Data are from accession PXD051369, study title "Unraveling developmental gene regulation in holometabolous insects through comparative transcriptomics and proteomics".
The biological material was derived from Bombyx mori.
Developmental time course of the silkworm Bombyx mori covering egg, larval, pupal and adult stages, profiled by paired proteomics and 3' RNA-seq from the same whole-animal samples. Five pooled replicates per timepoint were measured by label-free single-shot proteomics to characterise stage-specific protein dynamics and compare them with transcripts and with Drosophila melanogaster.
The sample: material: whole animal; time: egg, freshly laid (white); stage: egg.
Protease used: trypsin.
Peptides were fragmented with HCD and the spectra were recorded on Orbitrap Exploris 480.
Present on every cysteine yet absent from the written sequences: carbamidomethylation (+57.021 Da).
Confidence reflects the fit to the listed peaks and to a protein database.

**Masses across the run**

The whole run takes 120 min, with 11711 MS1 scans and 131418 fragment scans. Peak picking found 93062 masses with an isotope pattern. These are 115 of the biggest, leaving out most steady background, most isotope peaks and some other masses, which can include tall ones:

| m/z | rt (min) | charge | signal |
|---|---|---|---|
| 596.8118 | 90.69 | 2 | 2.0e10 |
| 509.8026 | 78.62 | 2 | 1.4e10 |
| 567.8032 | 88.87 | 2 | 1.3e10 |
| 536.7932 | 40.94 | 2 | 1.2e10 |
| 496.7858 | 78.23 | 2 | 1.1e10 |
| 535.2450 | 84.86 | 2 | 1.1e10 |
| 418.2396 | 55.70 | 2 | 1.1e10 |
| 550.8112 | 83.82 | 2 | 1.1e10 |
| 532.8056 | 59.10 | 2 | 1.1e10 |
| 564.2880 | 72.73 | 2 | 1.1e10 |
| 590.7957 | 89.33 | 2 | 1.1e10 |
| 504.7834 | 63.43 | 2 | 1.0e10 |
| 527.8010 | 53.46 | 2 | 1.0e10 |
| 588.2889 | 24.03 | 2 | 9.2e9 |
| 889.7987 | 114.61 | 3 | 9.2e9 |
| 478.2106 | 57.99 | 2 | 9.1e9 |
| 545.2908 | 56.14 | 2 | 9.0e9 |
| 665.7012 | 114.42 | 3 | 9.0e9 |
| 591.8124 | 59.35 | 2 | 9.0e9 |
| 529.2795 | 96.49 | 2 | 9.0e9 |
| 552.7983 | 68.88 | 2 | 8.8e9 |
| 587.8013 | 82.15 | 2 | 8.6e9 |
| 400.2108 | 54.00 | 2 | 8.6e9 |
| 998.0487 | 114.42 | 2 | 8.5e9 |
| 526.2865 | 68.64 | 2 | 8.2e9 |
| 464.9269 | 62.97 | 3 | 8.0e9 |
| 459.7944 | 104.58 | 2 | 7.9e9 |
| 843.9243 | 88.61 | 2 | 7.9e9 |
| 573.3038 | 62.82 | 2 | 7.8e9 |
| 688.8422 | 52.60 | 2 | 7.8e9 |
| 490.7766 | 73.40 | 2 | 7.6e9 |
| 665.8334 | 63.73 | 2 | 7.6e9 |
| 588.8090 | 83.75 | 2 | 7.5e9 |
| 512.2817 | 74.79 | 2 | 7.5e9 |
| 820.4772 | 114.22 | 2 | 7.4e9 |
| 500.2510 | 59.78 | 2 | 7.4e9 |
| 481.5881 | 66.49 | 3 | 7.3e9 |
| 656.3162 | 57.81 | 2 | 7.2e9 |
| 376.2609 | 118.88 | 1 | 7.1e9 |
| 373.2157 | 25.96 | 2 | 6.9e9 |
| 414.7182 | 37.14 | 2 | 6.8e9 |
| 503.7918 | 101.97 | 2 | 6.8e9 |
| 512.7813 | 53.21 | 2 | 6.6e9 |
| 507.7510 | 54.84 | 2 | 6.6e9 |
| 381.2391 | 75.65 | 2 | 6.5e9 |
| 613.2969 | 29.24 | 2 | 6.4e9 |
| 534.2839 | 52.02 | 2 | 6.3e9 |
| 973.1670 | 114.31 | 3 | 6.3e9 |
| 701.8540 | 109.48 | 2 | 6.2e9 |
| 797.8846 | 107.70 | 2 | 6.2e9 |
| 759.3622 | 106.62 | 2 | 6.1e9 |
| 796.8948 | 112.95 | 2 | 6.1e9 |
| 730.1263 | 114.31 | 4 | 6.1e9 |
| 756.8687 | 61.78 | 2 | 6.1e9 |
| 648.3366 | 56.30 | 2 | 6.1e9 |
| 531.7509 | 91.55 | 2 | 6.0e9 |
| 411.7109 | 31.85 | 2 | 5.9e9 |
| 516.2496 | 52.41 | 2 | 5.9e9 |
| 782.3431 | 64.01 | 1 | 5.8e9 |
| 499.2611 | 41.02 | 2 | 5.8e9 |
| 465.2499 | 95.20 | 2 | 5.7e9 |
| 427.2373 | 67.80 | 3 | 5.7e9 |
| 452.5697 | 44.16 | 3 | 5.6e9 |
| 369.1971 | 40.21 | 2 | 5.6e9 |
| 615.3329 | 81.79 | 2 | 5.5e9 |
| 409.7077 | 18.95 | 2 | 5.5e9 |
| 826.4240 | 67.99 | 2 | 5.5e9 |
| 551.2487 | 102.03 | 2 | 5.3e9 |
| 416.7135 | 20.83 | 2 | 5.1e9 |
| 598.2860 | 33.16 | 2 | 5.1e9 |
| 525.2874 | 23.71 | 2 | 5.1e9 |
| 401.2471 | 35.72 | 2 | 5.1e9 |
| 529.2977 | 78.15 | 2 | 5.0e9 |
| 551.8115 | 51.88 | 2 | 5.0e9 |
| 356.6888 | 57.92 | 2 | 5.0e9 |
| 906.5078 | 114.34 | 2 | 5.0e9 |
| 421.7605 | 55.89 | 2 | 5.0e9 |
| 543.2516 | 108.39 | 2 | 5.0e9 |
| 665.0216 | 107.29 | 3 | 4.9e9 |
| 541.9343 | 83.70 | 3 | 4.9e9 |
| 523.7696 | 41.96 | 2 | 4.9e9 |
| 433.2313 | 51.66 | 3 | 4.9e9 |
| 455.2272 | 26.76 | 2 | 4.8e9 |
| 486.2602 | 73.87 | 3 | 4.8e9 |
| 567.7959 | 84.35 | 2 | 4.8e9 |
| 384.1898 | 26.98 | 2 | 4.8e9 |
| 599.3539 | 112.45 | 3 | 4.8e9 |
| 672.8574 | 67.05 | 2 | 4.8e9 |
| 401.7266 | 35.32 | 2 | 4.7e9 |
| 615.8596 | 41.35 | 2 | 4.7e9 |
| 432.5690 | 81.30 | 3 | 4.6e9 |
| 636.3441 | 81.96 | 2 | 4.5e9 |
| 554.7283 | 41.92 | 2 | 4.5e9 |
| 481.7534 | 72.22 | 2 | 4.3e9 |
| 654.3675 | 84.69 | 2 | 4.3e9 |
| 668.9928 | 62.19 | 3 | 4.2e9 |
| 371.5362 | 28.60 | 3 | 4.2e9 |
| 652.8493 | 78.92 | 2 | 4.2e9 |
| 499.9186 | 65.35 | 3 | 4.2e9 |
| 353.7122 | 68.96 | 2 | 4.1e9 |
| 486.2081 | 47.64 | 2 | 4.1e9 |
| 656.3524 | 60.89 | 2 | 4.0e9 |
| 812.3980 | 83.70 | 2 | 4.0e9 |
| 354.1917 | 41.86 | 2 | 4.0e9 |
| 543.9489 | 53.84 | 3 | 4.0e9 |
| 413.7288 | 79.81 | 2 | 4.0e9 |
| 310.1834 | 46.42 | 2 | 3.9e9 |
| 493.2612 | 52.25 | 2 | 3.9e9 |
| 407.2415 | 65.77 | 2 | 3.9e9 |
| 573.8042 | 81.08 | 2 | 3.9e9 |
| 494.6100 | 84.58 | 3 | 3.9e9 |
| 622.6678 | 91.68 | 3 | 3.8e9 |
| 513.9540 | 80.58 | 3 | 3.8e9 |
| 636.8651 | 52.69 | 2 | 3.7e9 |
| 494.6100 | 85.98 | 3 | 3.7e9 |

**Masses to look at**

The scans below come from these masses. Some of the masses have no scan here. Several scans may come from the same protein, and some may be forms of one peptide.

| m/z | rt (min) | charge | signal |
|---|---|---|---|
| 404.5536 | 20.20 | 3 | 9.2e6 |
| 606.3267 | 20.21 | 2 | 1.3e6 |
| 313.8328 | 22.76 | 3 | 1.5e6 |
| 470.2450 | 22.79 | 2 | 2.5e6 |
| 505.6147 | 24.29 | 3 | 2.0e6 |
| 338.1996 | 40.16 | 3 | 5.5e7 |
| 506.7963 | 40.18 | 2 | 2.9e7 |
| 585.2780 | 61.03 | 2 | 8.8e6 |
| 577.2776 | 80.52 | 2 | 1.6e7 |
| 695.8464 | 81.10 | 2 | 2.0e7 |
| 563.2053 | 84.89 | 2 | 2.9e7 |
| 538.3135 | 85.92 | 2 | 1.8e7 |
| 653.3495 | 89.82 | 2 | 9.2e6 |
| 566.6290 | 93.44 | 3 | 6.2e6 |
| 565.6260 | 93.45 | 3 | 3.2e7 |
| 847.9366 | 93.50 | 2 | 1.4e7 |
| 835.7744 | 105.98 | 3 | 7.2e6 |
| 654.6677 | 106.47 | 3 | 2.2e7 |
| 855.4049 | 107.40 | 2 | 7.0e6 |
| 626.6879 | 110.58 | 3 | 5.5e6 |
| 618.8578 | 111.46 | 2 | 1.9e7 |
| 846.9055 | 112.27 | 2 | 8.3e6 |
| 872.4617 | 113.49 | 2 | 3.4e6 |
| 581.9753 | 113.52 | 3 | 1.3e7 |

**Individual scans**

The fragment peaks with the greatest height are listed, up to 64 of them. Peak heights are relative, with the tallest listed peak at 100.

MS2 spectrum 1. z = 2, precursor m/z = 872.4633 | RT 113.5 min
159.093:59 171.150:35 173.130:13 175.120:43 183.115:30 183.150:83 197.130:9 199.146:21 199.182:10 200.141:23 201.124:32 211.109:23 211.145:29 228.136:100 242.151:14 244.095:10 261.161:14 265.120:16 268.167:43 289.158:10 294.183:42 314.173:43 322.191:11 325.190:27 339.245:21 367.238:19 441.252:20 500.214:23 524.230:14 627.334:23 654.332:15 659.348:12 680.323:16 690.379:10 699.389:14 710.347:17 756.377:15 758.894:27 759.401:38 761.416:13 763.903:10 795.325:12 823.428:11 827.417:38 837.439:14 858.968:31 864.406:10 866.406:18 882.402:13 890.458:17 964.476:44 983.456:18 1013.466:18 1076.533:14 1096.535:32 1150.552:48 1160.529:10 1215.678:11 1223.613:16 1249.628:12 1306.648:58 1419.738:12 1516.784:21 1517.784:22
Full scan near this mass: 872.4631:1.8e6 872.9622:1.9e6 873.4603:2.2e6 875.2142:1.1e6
Candidates, best first:
* LNPIGVWHAEWFFK (0.99)
Assigned peaks:
- 159.093: imm. W
- 200.141: a2
- 211.109: b2-NH3
- 228.136: b2
- 268.167: PIG internal
- 294.183: y2
- 325.190: b3
- 367.238: PIGV internal
- 441.252: y3
- 524.230: WHAE internal
- 627.334: y4
- 690.379: PIGVWH internal
- 756.377: y5
- 758.894: y12++
- 759.401: y12++ iso1
- 827.417: y6
- 964.476: y7
- 1150.552: y8
- 1249.628: y9
- 1306.648: y10
- 1419.738: y11
- 1516.784: y12
- 1517.784: y12 iso1

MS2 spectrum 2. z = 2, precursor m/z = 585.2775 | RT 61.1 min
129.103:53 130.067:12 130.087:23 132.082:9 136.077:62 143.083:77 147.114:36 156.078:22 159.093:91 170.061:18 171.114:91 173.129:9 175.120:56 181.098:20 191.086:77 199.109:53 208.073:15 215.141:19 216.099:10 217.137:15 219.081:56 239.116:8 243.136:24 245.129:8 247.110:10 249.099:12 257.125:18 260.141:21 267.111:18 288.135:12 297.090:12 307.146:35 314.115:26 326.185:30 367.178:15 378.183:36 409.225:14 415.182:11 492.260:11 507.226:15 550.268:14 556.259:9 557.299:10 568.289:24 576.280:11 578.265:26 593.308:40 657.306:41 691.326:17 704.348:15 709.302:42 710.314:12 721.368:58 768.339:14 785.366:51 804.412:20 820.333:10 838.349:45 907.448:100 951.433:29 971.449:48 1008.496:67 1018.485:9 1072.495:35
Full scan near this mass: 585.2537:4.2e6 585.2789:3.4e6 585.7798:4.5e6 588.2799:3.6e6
Candidates, best first:
* PTWQTM(+15.99)SFR (0.99)
Assigned peaks:
- 159.093: imm. W
- 171.114: a2
- 175.120: y1
- 181.098: b2-H2O
- 199.109: b2
- 367.178: b3-H2O
- 409.225: y3
- 492.260: y4-CH4SO
- 556.259: y4
- 593.308: y5-CH4SO
- 657.306: y5
- 721.368: y6-CH4SO
- 768.339: y6-NH3
- 785.366: y6
- 907.448: y7-CH4SO
- 971.449: y7
- 1008.496: y8-CH4SO
- 1072.495: y8

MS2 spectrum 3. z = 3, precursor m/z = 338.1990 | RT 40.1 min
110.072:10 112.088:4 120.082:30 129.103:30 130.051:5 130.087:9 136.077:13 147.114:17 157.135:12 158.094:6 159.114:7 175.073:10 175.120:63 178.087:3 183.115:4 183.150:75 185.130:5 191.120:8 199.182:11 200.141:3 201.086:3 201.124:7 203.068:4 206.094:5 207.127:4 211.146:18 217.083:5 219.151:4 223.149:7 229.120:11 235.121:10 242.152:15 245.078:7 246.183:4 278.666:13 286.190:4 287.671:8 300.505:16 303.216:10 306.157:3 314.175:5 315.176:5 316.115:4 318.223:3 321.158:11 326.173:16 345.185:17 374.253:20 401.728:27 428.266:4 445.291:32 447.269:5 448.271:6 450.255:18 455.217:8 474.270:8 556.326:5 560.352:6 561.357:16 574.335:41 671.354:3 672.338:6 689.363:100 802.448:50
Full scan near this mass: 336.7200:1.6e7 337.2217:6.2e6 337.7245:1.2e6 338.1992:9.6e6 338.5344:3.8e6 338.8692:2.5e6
Candidates, best first:
* LPLDEAAKR (0.99)
Assigned peaks:
- 112.088: imm. R-NH3
- 158.094: y1-NH3
- 175.120: y1
- 183.150: a2
- 200.141: AK internal
- 201.124: LD-CO internal
- 211.146: b2
- 217.083: DE-CO internal
- 223.149: y4++
- 229.120: LD internal
- 245.078: DE internal
- 278.666: y5-H2O++
- 286.190: y2-NH3
- 287.671: y5++
- 300.505: y8+++
- 303.216: y2
- 316.115: DEA internal
- 326.173: PLD internal
- 345.185: y6++
- 374.253: y3
- 401.728: y7++
- 428.266: y4-NH3
- 445.291: y4
- 450.255: y8++
- 455.217: PLDE internal
- 556.326: y5-H2O
- 574.335: y5
- 671.354: y6-H2O
- 672.338: y6-NH3
- 689.363: y6
- 802.448: y7

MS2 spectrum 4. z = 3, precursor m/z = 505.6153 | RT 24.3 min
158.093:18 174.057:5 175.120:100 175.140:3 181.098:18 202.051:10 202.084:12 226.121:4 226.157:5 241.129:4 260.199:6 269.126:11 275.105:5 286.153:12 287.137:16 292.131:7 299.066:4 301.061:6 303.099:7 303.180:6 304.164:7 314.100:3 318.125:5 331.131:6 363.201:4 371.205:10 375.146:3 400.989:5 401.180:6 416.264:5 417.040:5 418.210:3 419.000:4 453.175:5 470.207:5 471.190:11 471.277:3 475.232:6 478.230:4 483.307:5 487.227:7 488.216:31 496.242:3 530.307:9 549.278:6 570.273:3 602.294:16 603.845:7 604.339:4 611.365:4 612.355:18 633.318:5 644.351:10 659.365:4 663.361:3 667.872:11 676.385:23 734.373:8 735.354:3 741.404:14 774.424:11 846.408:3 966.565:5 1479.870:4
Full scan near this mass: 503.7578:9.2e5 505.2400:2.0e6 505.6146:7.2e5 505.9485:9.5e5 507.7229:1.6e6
Candidates, best first:
* YQTRPKPNNLQR (0.99)
Assigned peaks:
- 158.093: y1-NH3
- 175.120: y1
- 226.157: PK internal
- 275.105: b2-NH3
- 286.153: y2-NH3
- 292.131: b2
- 303.180: y2
- 371.205: y6++
- 416.264: y3
- 483.307: TRPK internal
- 530.307: y4
- 549.278: b4
- 603.845: y10-NH3++
- 612.355: y10++
- 644.351: y5
- 667.872: y11-NH3++
- 676.385: y11++
- 741.404: y6
- 774.424: b6

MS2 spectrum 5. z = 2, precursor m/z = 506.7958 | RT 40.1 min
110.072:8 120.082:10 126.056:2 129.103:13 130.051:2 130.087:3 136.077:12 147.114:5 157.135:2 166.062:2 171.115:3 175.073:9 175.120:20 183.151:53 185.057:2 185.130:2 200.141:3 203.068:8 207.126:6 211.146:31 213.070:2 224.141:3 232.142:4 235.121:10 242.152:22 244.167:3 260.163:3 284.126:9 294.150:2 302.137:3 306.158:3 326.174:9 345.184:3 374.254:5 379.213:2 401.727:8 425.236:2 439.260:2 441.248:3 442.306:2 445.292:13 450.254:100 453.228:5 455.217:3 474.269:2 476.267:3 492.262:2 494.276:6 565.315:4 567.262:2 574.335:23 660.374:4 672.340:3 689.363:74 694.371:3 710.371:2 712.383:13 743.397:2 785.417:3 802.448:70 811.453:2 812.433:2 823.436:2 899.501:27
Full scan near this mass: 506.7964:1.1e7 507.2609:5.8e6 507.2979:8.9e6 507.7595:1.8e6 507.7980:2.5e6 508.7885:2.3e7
The same neutral mass as scan 3, in a different charge state and at about the same time. The peaks in common include scan 3's y3, y4, y5, y6, y6++, y7, y7++ and y8++.
Candidates, best first:
* LPLDEAAKR (0.99)
Assigned peaks:
- 175.120: y1
- 183.151: a2
- 200.141: AK internal
- 211.146: b2
- 326.174: PLD internal
- 345.184: y6++
- 374.254: y3
- 401.727: y7++
- 439.260: b4
- 441.248: y8-H2O++
- 445.292: y4
- 450.254: y8++
- 455.217: PLDE internal
- 574.335: y5
- 672.340: y6-NH3
- 689.363: y6
- 710.371: b7
- 785.417: y7-NH3
- 802.448: y7
- 899.501: y8

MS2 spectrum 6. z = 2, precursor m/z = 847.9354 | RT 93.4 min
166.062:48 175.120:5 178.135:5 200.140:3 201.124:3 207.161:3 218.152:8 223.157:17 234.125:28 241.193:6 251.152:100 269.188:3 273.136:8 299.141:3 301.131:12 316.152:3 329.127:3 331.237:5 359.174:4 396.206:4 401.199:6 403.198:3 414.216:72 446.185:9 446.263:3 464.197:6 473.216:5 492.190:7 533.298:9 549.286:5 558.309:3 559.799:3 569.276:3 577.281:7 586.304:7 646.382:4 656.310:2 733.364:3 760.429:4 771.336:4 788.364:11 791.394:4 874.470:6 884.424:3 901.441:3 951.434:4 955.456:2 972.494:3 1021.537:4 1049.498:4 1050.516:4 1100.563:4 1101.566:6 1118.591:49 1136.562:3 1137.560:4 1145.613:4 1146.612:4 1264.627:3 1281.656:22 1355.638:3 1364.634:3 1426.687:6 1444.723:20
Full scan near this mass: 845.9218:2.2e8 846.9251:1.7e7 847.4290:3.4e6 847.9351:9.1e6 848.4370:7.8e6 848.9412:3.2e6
Candidates, best first:
* IHYYPFNNLSDLAK (0.99)
Assigned peaks:
- 200.140: y2-H2O
- 201.124: y2-NH3
- 218.152: y2
- 223.157: a2
- 251.152: b2
- 273.136: HY-CO internal
- 301.131: HY internal
- 316.152: LSD internal
- 331.237: y3
- 359.174: PFN internal
- 396.206: b3-H2O
- 414.216: b3
- 446.263: y4
- 464.197: HYY internal
- 473.216: PFNN internal
- 533.298: y5
- 549.286: a4
- 559.799: y10++
- 577.281: b4
- 586.304: PFNNL internal
- 646.382: y6
- 760.429: y7
- 791.394: y13++
- 874.470: y8
- 1021.537: y9
- 1049.498: b8
- 1101.566: y10-NH3
- 1118.591: y10
- 1264.627: y11-NH3
- 1281.656: y11
- 1364.634: b11
- 1444.723: y12

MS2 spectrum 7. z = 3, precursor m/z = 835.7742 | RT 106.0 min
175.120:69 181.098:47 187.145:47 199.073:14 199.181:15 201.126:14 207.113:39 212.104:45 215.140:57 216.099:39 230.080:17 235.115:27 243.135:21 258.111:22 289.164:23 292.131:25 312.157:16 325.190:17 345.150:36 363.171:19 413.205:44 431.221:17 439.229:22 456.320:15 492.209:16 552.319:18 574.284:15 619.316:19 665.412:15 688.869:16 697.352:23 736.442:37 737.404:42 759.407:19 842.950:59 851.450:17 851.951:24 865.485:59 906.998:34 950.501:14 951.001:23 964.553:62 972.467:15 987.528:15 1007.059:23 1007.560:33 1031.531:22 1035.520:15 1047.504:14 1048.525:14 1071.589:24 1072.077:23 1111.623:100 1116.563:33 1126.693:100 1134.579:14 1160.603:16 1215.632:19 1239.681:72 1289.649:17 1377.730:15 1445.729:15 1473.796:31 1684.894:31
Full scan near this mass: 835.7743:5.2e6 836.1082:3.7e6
Candidates, best first:
* FSQESLKPNPHQFVEALLYTR via the M+1 peak (0.99)
Assigned peaks:
- 175.120: y1
- 201.126: SL internal
- 207.113: a2
- 212.104: PN internal
- 216.099: SQ internal
- 258.111: QE internal
- 363.171: b3
- 439.229: y3
- 492.209: b4
- 552.319: y4
- 688.869: y11++
- 697.352: b12++
- 736.442: y6
- 737.404: y12++
- 842.950: y14++
- 865.485: y7
- 906.998: y15++
- 964.553: y8
- 1007.059: y17++
- 1007.560: y17++ iso1
- 1031.531: b9
- 1111.623: y9
- 1239.681: y10
- 1473.796: y12
- 1684.894: y14

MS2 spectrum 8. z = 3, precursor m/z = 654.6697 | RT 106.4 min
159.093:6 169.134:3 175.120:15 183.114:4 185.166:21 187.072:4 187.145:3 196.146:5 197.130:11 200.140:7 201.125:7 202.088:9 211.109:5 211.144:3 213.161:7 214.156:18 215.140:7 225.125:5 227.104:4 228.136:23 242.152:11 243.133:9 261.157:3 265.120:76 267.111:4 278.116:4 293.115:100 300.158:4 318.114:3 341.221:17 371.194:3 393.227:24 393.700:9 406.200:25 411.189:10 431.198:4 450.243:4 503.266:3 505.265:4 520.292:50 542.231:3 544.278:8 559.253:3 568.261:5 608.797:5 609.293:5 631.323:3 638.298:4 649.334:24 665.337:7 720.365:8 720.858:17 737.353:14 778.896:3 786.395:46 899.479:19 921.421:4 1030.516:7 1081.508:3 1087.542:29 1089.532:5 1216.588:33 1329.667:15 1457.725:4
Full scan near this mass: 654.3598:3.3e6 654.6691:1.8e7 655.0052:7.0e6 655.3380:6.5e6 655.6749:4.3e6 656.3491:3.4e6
Candidates, best first:
* YELVQIEGMIHEPTFR (0.99)
Assigned peaks:
- 175.120: y1
- 185.166: LV-CO internal
- 187.072: EG internal
- 200.140: VQ-CO internal
- 213.161: LV internal
- 214.156: QI-CO internal
- 215.140: EL-CO internal
- 225.125: EL-H2O internal
- 227.104: EP internal
- 228.136: VQ internal
- 242.152: QI internal
- 243.133: EL internal
- 265.120: a2
- 267.111: HE internal
- 293.115: b2
- 300.158: IEG internal
- 318.114: EGM internal
- 341.221: LVQ internal
- 371.194: QIE internal
- 393.700: y6++
- 406.200: b3
- 431.198: IEGM internal
- 450.243: y7++
- 503.266: y4-NH3
- 505.265: b4
- 520.292: y4
- 544.278: y9++
- 608.797: y10++
- 609.293: y10++ iso1
- 631.323: y5-H2O
- 649.334: y5
- 665.337: y11++
- 720.365: y12-H2O++
- 720.858: y12-NH3++
- 778.896: y13++
- 786.395: y6
- 899.479: y7
- 1030.516: y8
- 1087.542: y9
- 1216.588: y10
- 1329.667: y11
- 1457.725: y12

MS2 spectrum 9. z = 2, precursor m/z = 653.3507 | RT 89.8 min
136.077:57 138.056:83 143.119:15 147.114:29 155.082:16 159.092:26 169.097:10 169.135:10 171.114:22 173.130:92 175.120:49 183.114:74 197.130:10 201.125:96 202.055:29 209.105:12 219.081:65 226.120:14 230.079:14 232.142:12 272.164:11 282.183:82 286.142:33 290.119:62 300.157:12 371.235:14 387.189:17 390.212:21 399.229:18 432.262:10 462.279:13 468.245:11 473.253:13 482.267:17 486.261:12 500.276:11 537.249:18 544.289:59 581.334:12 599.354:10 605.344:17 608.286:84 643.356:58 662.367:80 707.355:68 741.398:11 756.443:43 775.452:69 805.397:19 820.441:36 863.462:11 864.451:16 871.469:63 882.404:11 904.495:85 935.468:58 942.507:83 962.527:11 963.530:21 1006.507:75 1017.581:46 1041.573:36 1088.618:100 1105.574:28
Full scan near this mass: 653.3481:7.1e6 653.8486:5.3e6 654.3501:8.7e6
Candidates, best first:
* VTVADLVAM(+15.99)GTGR (0.99)
Assigned peaks:
- 173.130: a2
- 175.120: y1
- 183.114: b2-H2O
- 201.125: b2
- 232.142: y2
- 272.164: TVA internal
- 282.183: b3-H2O
- 286.142: VAD internal
- 300.157: ADL internal
- 371.235: b4
- 387.189: TVAD internal
- 390.212: y4
- 399.229: VADL internal
- 468.245: b5-H2O
- 473.253: y5-CH4SO
- 486.261: b5
- 537.249: y5
- 544.289: y11-H2O++
- 581.334: b6-H2O
- 608.286: y6
- 643.356: y7-CH4SO
- 707.355: y7
- 756.443: y8-CH4SO
- 820.441: y8
- 871.469: y9-CH4SO
- 935.468: y9
- 942.507: y10-CH4SO
- 1006.507: y10
- 1041.573: y11-CH4SO
- 1105.574: y11

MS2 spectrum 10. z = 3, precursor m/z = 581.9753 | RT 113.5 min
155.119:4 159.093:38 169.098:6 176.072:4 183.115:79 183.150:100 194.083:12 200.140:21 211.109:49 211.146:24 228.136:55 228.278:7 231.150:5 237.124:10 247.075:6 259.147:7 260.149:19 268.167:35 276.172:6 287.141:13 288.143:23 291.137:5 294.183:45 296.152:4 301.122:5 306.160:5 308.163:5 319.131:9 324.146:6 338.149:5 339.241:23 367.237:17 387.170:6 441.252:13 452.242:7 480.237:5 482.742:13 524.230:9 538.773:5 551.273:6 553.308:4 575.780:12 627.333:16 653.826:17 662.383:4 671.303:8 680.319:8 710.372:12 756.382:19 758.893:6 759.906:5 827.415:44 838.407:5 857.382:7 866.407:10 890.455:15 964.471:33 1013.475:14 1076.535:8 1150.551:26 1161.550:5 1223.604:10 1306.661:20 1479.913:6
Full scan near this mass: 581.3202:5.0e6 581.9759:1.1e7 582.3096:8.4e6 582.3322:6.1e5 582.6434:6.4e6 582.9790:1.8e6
Same neutral mass as scan 1, at another charge and at about the same time. The peaks in common include scan 1's y3, y4, y5, y6, y7, y8, y10 and y12++.
Candidates, best first:
* LNPIGVWHAEWFFK (0.99)
Assigned peaks:
- 159.093: imm. W
- 183.150: PI-CO internal
- 200.140: a2
- 211.109: b2-NH3
- 211.146: PI internal
- 228.136: b2
- 268.167: PIG internal
- 276.172: y2-H2O
- 294.183: y2
- 296.152: WH-CO internal
- 308.163: b3-NH3
- 324.146: WH internal
- 338.149: HAE internal
- 367.237: PIGV internal
- 387.170: AEW internal
- 441.252: y3
- 480.237: GVWH internal
- 482.742: y7++
- 524.230: WHAE internal
- 575.780: y8++
- 627.333: y4
- 653.826: y10++
- 710.372: y11++
- 756.382: y5
- 758.893: y12++
- 827.415: y6
- 964.471: y7
- 1150.551: y8
- 1306.661: y10

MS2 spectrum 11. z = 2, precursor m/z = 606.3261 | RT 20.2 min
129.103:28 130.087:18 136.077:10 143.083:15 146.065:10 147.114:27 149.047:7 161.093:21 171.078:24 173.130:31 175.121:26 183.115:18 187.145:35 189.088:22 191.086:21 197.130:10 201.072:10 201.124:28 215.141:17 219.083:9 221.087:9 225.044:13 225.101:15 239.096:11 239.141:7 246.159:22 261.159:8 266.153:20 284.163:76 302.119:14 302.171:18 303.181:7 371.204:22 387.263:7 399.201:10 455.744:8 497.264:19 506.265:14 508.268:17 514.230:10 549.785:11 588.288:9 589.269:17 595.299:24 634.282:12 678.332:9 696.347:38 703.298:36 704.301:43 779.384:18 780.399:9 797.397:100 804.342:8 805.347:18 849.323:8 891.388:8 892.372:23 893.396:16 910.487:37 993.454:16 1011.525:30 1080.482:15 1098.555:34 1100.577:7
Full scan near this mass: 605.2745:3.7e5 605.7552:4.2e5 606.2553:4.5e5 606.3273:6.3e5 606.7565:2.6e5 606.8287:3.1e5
Candidates, best first:
* ISTLTTSHSHK (0.99)
Assigned peaks:
- 129.103: y1-H2O
- 130.087: y1-NH3
- 147.114: y1
- 161.093: ST-CO internal
- 171.078: ST-H2O internal
- 173.130: a2
- 183.115: b2-H2O
- 187.145: TL-CO internal
- 189.088: ST internal
- 197.130: TL-H2O internal
- 201.124: b2
- 215.141: TL internal
- 225.101: SH internal
- 284.163: b3-H2O
- 302.171: b3
- 371.204: y3
- 399.201: y7++
- 455.744: y8++
- 497.264: y9-H2O++
- 506.265: y9++
- 508.268: y4
- 549.785: y10++
- 595.299: y5
- 678.332: y6-H2O
- 696.347: y6
- 779.384: y7-H2O
- 797.397: y7
- 910.487: y8
- 1011.525: y9
- 1098.555: y10

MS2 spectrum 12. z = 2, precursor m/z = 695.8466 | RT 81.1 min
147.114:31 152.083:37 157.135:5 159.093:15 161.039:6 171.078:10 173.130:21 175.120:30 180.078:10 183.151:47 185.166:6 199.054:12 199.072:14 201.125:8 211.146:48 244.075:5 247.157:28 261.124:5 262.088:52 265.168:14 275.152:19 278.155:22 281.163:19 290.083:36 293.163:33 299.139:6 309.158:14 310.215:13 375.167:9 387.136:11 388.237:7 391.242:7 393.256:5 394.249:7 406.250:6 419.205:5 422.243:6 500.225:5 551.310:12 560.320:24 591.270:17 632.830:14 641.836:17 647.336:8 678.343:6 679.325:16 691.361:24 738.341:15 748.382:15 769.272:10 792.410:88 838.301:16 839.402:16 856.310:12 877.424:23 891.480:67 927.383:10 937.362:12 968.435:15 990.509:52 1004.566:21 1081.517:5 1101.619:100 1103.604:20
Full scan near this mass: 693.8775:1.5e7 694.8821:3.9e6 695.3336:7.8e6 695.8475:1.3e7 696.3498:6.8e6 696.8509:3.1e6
Candidates, best first:
* CEPLVTMGQLSR (0.99)
Assigned peaks:
- 175.120: y1
- 262.088: a2
- 290.083: b2
- 310.215: PLV internal
- 387.136: b3
- 500.225: b4
- 551.310: y10++
- 560.320: y5
- 691.361: y6
- 792.410: y7
- 891.480: y8
- 1004.566: y9
- 1101.619: y10

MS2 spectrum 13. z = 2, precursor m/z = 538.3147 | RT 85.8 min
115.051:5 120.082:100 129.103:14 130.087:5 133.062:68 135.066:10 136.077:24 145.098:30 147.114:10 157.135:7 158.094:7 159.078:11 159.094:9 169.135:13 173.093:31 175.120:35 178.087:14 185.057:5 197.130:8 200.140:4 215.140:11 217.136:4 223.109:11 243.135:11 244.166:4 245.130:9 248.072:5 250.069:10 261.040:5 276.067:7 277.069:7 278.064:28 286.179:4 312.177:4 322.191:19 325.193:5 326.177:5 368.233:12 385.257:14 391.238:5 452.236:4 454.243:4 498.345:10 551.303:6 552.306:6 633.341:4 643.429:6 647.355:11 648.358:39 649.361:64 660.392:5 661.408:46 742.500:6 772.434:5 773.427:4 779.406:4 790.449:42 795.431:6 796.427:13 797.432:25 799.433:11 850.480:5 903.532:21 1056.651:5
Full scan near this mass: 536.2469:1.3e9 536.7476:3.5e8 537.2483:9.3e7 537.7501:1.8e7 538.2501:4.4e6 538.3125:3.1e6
Candidates, best first:
* TAIEYIPLR (0.99)
Assigned peaks:
- 136.077: imm. Y
- 145.098: a2
- 158.094: y1-NH3
- 173.093: b2
- 175.120: y1
- 286.179: b3
- 368.233: y3-NH3
- 385.257: y3
- 498.345: y4
- 661.408: y5
- 772.434: y6-H2O
- 773.427: y6-NH3
- 790.449: y6
- 903.532: y7

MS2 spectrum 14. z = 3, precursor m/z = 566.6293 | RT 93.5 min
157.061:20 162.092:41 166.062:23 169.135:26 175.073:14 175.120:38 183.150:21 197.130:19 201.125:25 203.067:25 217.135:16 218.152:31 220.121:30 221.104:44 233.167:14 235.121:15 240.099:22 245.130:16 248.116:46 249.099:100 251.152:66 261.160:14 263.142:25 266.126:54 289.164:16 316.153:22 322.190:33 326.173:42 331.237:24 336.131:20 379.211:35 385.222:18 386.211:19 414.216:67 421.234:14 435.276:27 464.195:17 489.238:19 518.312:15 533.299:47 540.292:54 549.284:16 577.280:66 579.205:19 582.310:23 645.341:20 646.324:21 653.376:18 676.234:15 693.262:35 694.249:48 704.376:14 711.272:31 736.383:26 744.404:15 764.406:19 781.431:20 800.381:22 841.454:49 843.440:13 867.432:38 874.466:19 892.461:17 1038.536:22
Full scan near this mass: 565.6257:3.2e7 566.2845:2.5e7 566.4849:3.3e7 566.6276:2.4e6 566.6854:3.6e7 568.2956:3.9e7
Candidates, best first:
* IHYYPFNNLSDLAK via the M+3 peak (0.99)
Assigned peaks:
- 201.125: y2-NH3
- 218.152: y2
- 251.152: b2
- 331.237: y3
- 414.216: b3
- 533.299: y5
- 549.284: a4
- 577.280: b4
- 874.466: y8

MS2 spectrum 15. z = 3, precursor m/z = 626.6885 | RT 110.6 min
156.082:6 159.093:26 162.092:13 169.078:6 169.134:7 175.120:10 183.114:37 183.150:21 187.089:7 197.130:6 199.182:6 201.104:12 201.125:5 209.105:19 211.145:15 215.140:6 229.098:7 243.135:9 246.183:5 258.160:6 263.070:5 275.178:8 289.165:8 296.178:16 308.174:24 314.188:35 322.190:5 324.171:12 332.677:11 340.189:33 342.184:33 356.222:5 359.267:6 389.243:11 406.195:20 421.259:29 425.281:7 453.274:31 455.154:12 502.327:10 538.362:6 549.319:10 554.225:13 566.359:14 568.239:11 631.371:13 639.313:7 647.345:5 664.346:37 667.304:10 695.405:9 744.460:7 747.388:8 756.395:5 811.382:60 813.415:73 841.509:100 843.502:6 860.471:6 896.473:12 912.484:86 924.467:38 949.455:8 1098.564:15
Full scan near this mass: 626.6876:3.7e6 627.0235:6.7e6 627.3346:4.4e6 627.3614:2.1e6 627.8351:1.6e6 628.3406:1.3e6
Candidates, best first:
* AHVIQDM(+15.99)LIPIELLEK (0.99)
Assigned peaks:
- 209.105: b2
- 308.174: b3
- 332.677: b6++
- 340.189: PIE internal
- 356.222: IEL internal
- 389.243: y3
- 406.195: b7++
- 421.259: b4
- 453.274: IPIE internal
- 502.327: y4
- 549.319: b5
- 566.359: PIELL internal
- 631.371: y5
- 664.346: b6
- 695.405: PIELLE internal
- 744.460: y6
- 747.388: b7-CH4SO
- 811.382: b7
- 841.509: y7
- 860.471: b8-CH4SO
- 896.473: a8
- 924.467: b8

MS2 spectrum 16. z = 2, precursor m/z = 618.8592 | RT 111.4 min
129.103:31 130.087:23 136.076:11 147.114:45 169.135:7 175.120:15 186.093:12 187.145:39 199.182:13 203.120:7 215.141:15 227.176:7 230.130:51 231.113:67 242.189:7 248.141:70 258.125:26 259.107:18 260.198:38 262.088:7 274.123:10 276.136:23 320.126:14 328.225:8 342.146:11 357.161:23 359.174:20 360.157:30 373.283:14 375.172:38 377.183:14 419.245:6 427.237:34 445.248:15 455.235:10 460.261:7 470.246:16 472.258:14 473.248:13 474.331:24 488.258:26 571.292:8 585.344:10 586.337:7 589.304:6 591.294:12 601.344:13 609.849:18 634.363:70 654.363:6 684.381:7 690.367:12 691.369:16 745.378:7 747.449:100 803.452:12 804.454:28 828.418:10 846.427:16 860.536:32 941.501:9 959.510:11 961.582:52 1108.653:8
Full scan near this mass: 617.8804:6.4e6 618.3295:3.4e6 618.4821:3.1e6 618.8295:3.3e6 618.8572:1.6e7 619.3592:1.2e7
Candidates, best first:
* QFTIICTLLK (0.99)
Assigned peaks:
- 129.103: y1-H2O
- 130.087: y1-NH3
- 147.114: y1
- 187.145: TI-CO internal
- 199.182: II-CO internal
- 215.141: TI internal
- 227.176: II internal
- 242.189: y2-H2O
- 248.141: a2
- 258.125: b2-H2O
- 259.107: b2-NH3
- 260.198: y2
- 262.088: CT internal
- 274.123: IC internal
- 276.136: b2
- 328.225: TII internal
- 357.161: ICT-H2O internal
- 359.174: b3-H2O
- 360.157: b3-NH3
- 373.283: y3
- 375.172: ICT internal
- 377.183: b3
- 472.258: b4-H2O
- 473.248: b4-NH3
- 474.331: y4
- 488.258: TIIC internal
- 585.344: b5-H2O
- 609.849: parent-H2O++
- 634.363: y5
- 745.378: b6-H2O
- 747.449: y6
- 846.427: b7-H2O
- 860.536: y7
- 959.510: b8-H2O
- 961.582: y8
- 1108.653: y9
Likely interfering peptide: GDFILVGDLMR [z=2] - y1 175.120, b3 320.126, y3 419.245, y5 591.294, y6 690.367, y7 803.452

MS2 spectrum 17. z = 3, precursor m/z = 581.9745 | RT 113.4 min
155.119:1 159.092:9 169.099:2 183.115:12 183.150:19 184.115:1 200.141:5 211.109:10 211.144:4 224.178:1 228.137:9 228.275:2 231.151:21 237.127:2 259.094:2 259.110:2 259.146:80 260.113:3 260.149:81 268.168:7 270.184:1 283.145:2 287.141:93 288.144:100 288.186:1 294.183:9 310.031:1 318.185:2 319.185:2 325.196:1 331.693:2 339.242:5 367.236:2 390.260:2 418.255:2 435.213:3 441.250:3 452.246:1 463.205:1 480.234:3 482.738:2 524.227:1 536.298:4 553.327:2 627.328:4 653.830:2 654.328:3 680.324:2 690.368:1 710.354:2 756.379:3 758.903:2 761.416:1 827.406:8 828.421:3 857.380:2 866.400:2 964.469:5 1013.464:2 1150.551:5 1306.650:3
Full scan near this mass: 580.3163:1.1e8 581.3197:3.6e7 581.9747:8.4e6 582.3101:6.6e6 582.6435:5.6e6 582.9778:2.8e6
The same precursor as scan 10 and at about the same time. Shared peaks include scan 10's y5, y6, y7, y7++, y8, y10, y10++ and y12++.
Candidates, best first:
* LNPIGVWHAEWFFK (0.90)
Assigned peaks:
- 159.092: imm. W
- 200.141: a2
- 211.109: b2-NH3
- 228.137: b2
- 294.183: y2
- 441.250: y3
- 482.738: y7++
- 627.328: y4
- 653.830: y10++
- 710.354: y11++
- 756.379: y5
- 758.903: y12++
- 827.406: y6
- 964.469: y7
- 1150.551: y8
- 1306.650: y10

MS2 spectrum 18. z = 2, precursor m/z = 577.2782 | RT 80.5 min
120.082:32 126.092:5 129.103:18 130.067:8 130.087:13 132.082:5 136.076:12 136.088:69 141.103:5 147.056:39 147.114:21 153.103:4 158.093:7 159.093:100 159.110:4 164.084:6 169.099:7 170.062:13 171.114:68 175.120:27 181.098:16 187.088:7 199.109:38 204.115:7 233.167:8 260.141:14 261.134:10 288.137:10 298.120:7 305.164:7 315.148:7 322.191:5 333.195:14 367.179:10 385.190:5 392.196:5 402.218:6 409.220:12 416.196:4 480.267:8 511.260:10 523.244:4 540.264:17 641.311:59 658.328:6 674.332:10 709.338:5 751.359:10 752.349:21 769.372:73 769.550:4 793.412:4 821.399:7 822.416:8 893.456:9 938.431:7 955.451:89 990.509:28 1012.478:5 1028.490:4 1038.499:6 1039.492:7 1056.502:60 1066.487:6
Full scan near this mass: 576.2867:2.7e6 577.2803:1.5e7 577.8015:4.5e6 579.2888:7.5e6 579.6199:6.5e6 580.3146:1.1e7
Compared with scan 2, the neutral mass is about 16.00 Da lighter. Shared peaks include scan 2's b2, y1 and y3. Moved by the same mass: scan 2's y4 to 540.264, y5 to 641.311, y6 to 769.372, y7 to 955.451, y8 to 1056.502.
Candidates, best first:
* PTWQTMSFR (0.99)
Assigned peaks:
- 120.082: imm. F
- 158.093: y1-NH3
- 159.093: imm. W
- 171.114: a2
- 175.120: y1
- 181.098: b2-H2O
- 199.109: b2
- 260.141: TW-CO internal
- 288.137: TW internal
- 305.164: y2-NH3
- 315.148: WQ internal
- 322.191: y2
- 367.179: b3-H2O
- 385.190: b3
- 392.196: y3-NH3
- 409.220: y3
- 416.196: TWQ internal
- 540.264: y4
- 641.311: y5
- 751.359: y6-H2O
- 752.349: y6-NH3
- 769.372: y6
- 938.431: y7-NH3
- 955.451: y7
- 1038.499: y8-H2O
- 1056.502: y8

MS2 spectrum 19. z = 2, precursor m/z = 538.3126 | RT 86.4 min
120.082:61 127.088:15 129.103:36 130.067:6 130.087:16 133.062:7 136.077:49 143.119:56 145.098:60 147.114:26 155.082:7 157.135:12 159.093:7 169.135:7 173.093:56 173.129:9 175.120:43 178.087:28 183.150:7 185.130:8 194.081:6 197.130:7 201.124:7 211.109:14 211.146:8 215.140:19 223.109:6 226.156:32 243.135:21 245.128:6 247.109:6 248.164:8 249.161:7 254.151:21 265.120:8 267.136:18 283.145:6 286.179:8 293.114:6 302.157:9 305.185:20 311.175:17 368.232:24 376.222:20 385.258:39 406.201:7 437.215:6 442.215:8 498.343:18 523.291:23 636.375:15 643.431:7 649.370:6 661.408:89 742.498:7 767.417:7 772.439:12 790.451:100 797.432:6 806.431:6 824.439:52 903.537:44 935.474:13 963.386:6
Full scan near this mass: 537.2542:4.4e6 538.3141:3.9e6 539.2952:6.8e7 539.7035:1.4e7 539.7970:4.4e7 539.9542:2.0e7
Same precursor as scan 13. Recurring here: scan 13's b2, b3, y1, y3, y4, y5, y6 and y7.
Candidates, best first:
* TAIEYIPLR (0.99)
Assigned peaks:
- 136.077: imm. Y
- 145.098: a2
- 155.082: b2-H2O
- 157.135: AI-CO internal
- 173.093: b2
- 175.120: y1
- 183.150: IP-CO internal
- 185.130: AI internal
- 211.146: IP internal
- 215.140: IE-CO internal
- 243.135: IE internal
- 265.120: EY-CO internal
- 286.179: b3
- 293.114: EY internal
- 368.232: y3-NH3
- 385.258: y3
- 406.201: IEY internal
- 498.343: y4
- 661.408: y5
- 772.439: y6-H2O
- 790.451: y6
- 903.537: y7

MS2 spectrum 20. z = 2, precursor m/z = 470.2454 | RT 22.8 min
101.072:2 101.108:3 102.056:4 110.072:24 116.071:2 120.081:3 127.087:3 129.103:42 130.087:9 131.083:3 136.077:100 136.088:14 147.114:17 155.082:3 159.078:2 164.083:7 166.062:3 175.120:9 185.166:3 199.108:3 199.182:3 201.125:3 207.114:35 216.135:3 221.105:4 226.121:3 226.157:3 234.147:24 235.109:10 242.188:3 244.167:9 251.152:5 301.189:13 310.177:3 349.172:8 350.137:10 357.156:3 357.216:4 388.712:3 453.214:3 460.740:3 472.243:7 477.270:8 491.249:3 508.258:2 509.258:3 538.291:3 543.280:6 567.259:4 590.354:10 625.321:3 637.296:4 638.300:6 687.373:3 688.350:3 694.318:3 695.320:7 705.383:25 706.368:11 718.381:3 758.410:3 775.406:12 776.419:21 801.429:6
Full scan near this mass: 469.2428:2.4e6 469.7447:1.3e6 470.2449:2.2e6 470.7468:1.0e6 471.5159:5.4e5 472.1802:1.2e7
Candidates, best first:
* YADLKDSK (0.99)
Assigned peaks:
- 101.108: imm. K
- 129.103: y1-H2O
- 130.087: y1-NH3
- 136.077: imm. Y
- 147.114: y1
- 207.114: a2
- 216.135: y2-H2O
- 234.147: y2
- 235.109: b2
- 242.188: LK internal
- 349.172: y3
- 350.137: b3
- 357.216: DLK internal
- 388.712: y7++
- 472.243: DLKD internal
- 477.270: y4
- 590.354: y5
- 687.373: y6-H2O
- 688.350: y6-NH3
- 705.383: y6
- 758.410: y7-H2O
- 776.419: y7

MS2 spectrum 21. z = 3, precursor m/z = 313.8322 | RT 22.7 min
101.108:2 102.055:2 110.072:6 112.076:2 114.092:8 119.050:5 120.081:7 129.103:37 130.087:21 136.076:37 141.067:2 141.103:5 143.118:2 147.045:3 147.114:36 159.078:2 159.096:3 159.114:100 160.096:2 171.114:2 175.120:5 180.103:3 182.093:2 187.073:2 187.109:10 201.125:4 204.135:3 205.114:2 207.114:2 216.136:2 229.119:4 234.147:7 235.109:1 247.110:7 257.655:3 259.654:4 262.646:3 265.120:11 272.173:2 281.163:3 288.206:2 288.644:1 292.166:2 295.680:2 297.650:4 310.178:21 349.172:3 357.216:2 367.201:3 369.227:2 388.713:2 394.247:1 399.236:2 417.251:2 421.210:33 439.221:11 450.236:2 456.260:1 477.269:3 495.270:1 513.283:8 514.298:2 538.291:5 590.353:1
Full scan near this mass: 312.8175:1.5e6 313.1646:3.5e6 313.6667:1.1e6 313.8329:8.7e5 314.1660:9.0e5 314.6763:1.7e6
Same neutral mass as scan 20, in a different charge state and at about the same time. Recurring here: that scan's b2, y1, y2, y3, y4, y5 and y7++.
Candidates, best first:
* YADLKDSK (0.99)
Assigned peaks:
- 101.108: imm. K
- 129.103: y1-H2O
- 130.087: y1-NH3
- 136.076: imm. Y
- 147.114: y1
- 207.114: a2
- 216.136: y2-H2O
- 234.147: y2
- 235.109: b2
- 295.680: y5++
- 349.172: y3
- 357.216: DLK internal
- 388.713: y7++
- 477.269: y4
- 590.353: y5

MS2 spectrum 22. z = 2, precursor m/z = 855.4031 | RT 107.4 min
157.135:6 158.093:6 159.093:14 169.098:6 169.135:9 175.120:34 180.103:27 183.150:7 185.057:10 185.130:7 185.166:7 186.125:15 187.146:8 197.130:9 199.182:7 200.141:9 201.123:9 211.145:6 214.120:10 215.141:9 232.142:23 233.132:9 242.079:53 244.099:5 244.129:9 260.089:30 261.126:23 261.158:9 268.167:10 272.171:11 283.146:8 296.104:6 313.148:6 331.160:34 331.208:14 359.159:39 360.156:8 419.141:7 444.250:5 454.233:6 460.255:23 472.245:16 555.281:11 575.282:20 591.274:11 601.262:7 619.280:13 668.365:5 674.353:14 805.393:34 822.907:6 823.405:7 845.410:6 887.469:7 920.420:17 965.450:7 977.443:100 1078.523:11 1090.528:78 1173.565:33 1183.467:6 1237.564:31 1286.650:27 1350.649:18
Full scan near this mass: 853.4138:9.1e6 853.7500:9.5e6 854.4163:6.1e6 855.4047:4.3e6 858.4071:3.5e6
Candidates, best first:
* DSGVLM(+15.99)LGDMVDEVGR via the M+1 peak (0.99)
Assigned peaks:
- 158.093: y1-NH3
- 175.120: y1
- 185.057: b2-H2O
- 232.142: y2
- 242.079: b3-H2O
- 244.129: SGV internal
- 260.089: b3
- 331.208: y3
- 359.159: b4
- 444.250: a5
- 454.233: b5-H2O
- 460.255: y4
- 472.245: b5
- 555.281: b6-CH4SO
- 575.282: y5
- 619.280: b6
- 668.365: b7-CH4SO
- 674.353: y6
- 805.393: y7
- 822.907: parent-CH4SO++
- 823.405: parent-CH4SO++ iso1
- 920.420: y8
- 977.443: y9
- 1090.528: y10
- 1173.565: y11-CH4SO
- 1237.564: y11
- 1286.650: y12-CH4SO
- 1350.649: y12

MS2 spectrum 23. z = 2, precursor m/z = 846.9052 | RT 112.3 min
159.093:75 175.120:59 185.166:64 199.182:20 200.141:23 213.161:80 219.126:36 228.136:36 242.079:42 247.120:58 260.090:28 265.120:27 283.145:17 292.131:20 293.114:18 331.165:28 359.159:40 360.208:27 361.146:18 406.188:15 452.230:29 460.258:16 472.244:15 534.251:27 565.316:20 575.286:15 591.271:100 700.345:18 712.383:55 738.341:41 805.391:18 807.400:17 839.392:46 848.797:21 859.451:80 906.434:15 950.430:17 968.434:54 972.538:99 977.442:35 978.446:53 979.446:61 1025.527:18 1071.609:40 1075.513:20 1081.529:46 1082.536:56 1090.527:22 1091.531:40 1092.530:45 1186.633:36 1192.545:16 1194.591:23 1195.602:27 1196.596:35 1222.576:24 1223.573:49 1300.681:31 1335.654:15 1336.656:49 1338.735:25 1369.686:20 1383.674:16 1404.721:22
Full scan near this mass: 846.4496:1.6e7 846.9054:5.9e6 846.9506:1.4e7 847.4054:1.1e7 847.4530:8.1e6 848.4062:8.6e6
Candidates, best first:
* DSGVLMLGDMVDEVGR (0.90)
Assigned peaks:
- 175.120: y1
- 242.079: b3-H2O
- 260.090: b3
- 331.165: a4
- 359.159: b4
- 460.258: y4
- 472.244: b5
- 575.286: y5
- 805.391: y7
- 977.442: y9
- 1090.527: y10

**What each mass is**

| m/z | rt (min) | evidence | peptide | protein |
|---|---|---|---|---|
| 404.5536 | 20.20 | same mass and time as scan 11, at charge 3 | ISTLTTSHSHK | DRBM domain-containing protein (A0A8R2C908) |
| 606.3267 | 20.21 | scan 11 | ISTLTTSHSHK | DRBM domain-containing protein (A0A8R2C908) |
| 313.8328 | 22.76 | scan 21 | YADLKDSK | DRBM domain-containing protein (A0A8R2C908) |
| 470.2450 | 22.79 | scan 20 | YADLKDSK | DRBM domain-containing protein (A0A8R2C908) |
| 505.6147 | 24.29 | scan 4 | YQTRPKPNNLQR | DRBM domain-containing protein (A0A8R2C908) |
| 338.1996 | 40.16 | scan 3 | LPLDEAAKR | DRBM domain-containing protein (A0A8R2C908) |
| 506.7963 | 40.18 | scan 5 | LPLDEAAKR | DRBM domain-containing protein (A0A8R2C908) |
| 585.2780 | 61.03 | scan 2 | PTWQTM(+15.99)SFR | Delta(24)-sterol reductase (A0A8R2AHW6) |
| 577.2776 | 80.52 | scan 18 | PTWQTMSFR | Delta(24)-sterol reductase (A0A8R2AHW6) |
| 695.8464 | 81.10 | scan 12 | CEPLVTMGQLSR | Delta(24)-sterol reductase (A0A8R2AHW6) |
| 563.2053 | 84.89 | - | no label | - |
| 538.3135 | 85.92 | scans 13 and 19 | TAIEYIPLR | Delta(24)-sterol reductase (A0A8R2AHW6) |
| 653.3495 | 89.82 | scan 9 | VTVADLVAM(+15.99)GTGR | DRBM domain-containing protein (A0A8R2C908) |
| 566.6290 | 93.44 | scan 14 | IHYYPFNNLSDLAK via the M+3 peak | Delta(24)-sterol reductase (A0A8R2AHW6) |
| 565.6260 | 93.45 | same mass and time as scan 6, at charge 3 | IHYYPFNNLSDLAK | Delta(24)-sterol reductase (A0A8R2AHW6) |
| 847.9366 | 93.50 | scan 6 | IHYYPFNNLSDLAK | Delta(24)-sterol reductase (A0A8R2AHW6) |
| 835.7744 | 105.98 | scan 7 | FSQESLKPNPHQFVEALLYTR via the M+1 peak | Delta(24)-sterol reductase (A0A8R2AHW6) |
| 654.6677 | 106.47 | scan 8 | YELVQIEGMIHEPTFR | DRBM domain-containing protein (A0A8R2C908) |
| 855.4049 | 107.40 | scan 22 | DSGVLM(+15.99)LGDMVDEVGR via the M+1 peak | Delta(24)-sterol reductase (A0A8R2AHW6) |
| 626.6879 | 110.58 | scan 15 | AHVIQDM(+15.99)LIPIELLEK | Delta(24)-sterol reductase (A0A8R2AHW6) |
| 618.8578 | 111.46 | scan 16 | QFTIICTLLK | DRBM domain-containing protein (A0A8R2C908) |
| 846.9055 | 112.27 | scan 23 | DSGVLMLGDMVDEVGR | Delta(24)-sterol reductase (A0A8R2AHW6) |
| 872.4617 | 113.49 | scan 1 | LNPIGVWHAEWFFK | Delta(24)-sterol reductase (A0A8R2AHW6) |
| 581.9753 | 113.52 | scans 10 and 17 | LNPIGVWHAEWFFK | Delta(24)-sterol reductase (A0A8R2AHW6) |

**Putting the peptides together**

- Scans 1, 2, 6, 7, 10, 12, 13, 14, 15, 17, 18, 19, 22 and 23: 8 peptides of Delta(24)-sterol reductase (101738979, A0A8R2AHW6). These scans cover residues 81-89, 119-130, 226-239, 241-277, 281-294, 305-313 and 369-384 of its 506 residues.
- Scans 3, 4, 5, 8, 9, 11, 16, 20 and 21: 7 peptides of DRBM domain-containing protein (100499495, A0A8R2C908). These scans cover residues 44-64, 94-109, 112-124, 210-219 and 264-282 of its 384 residues.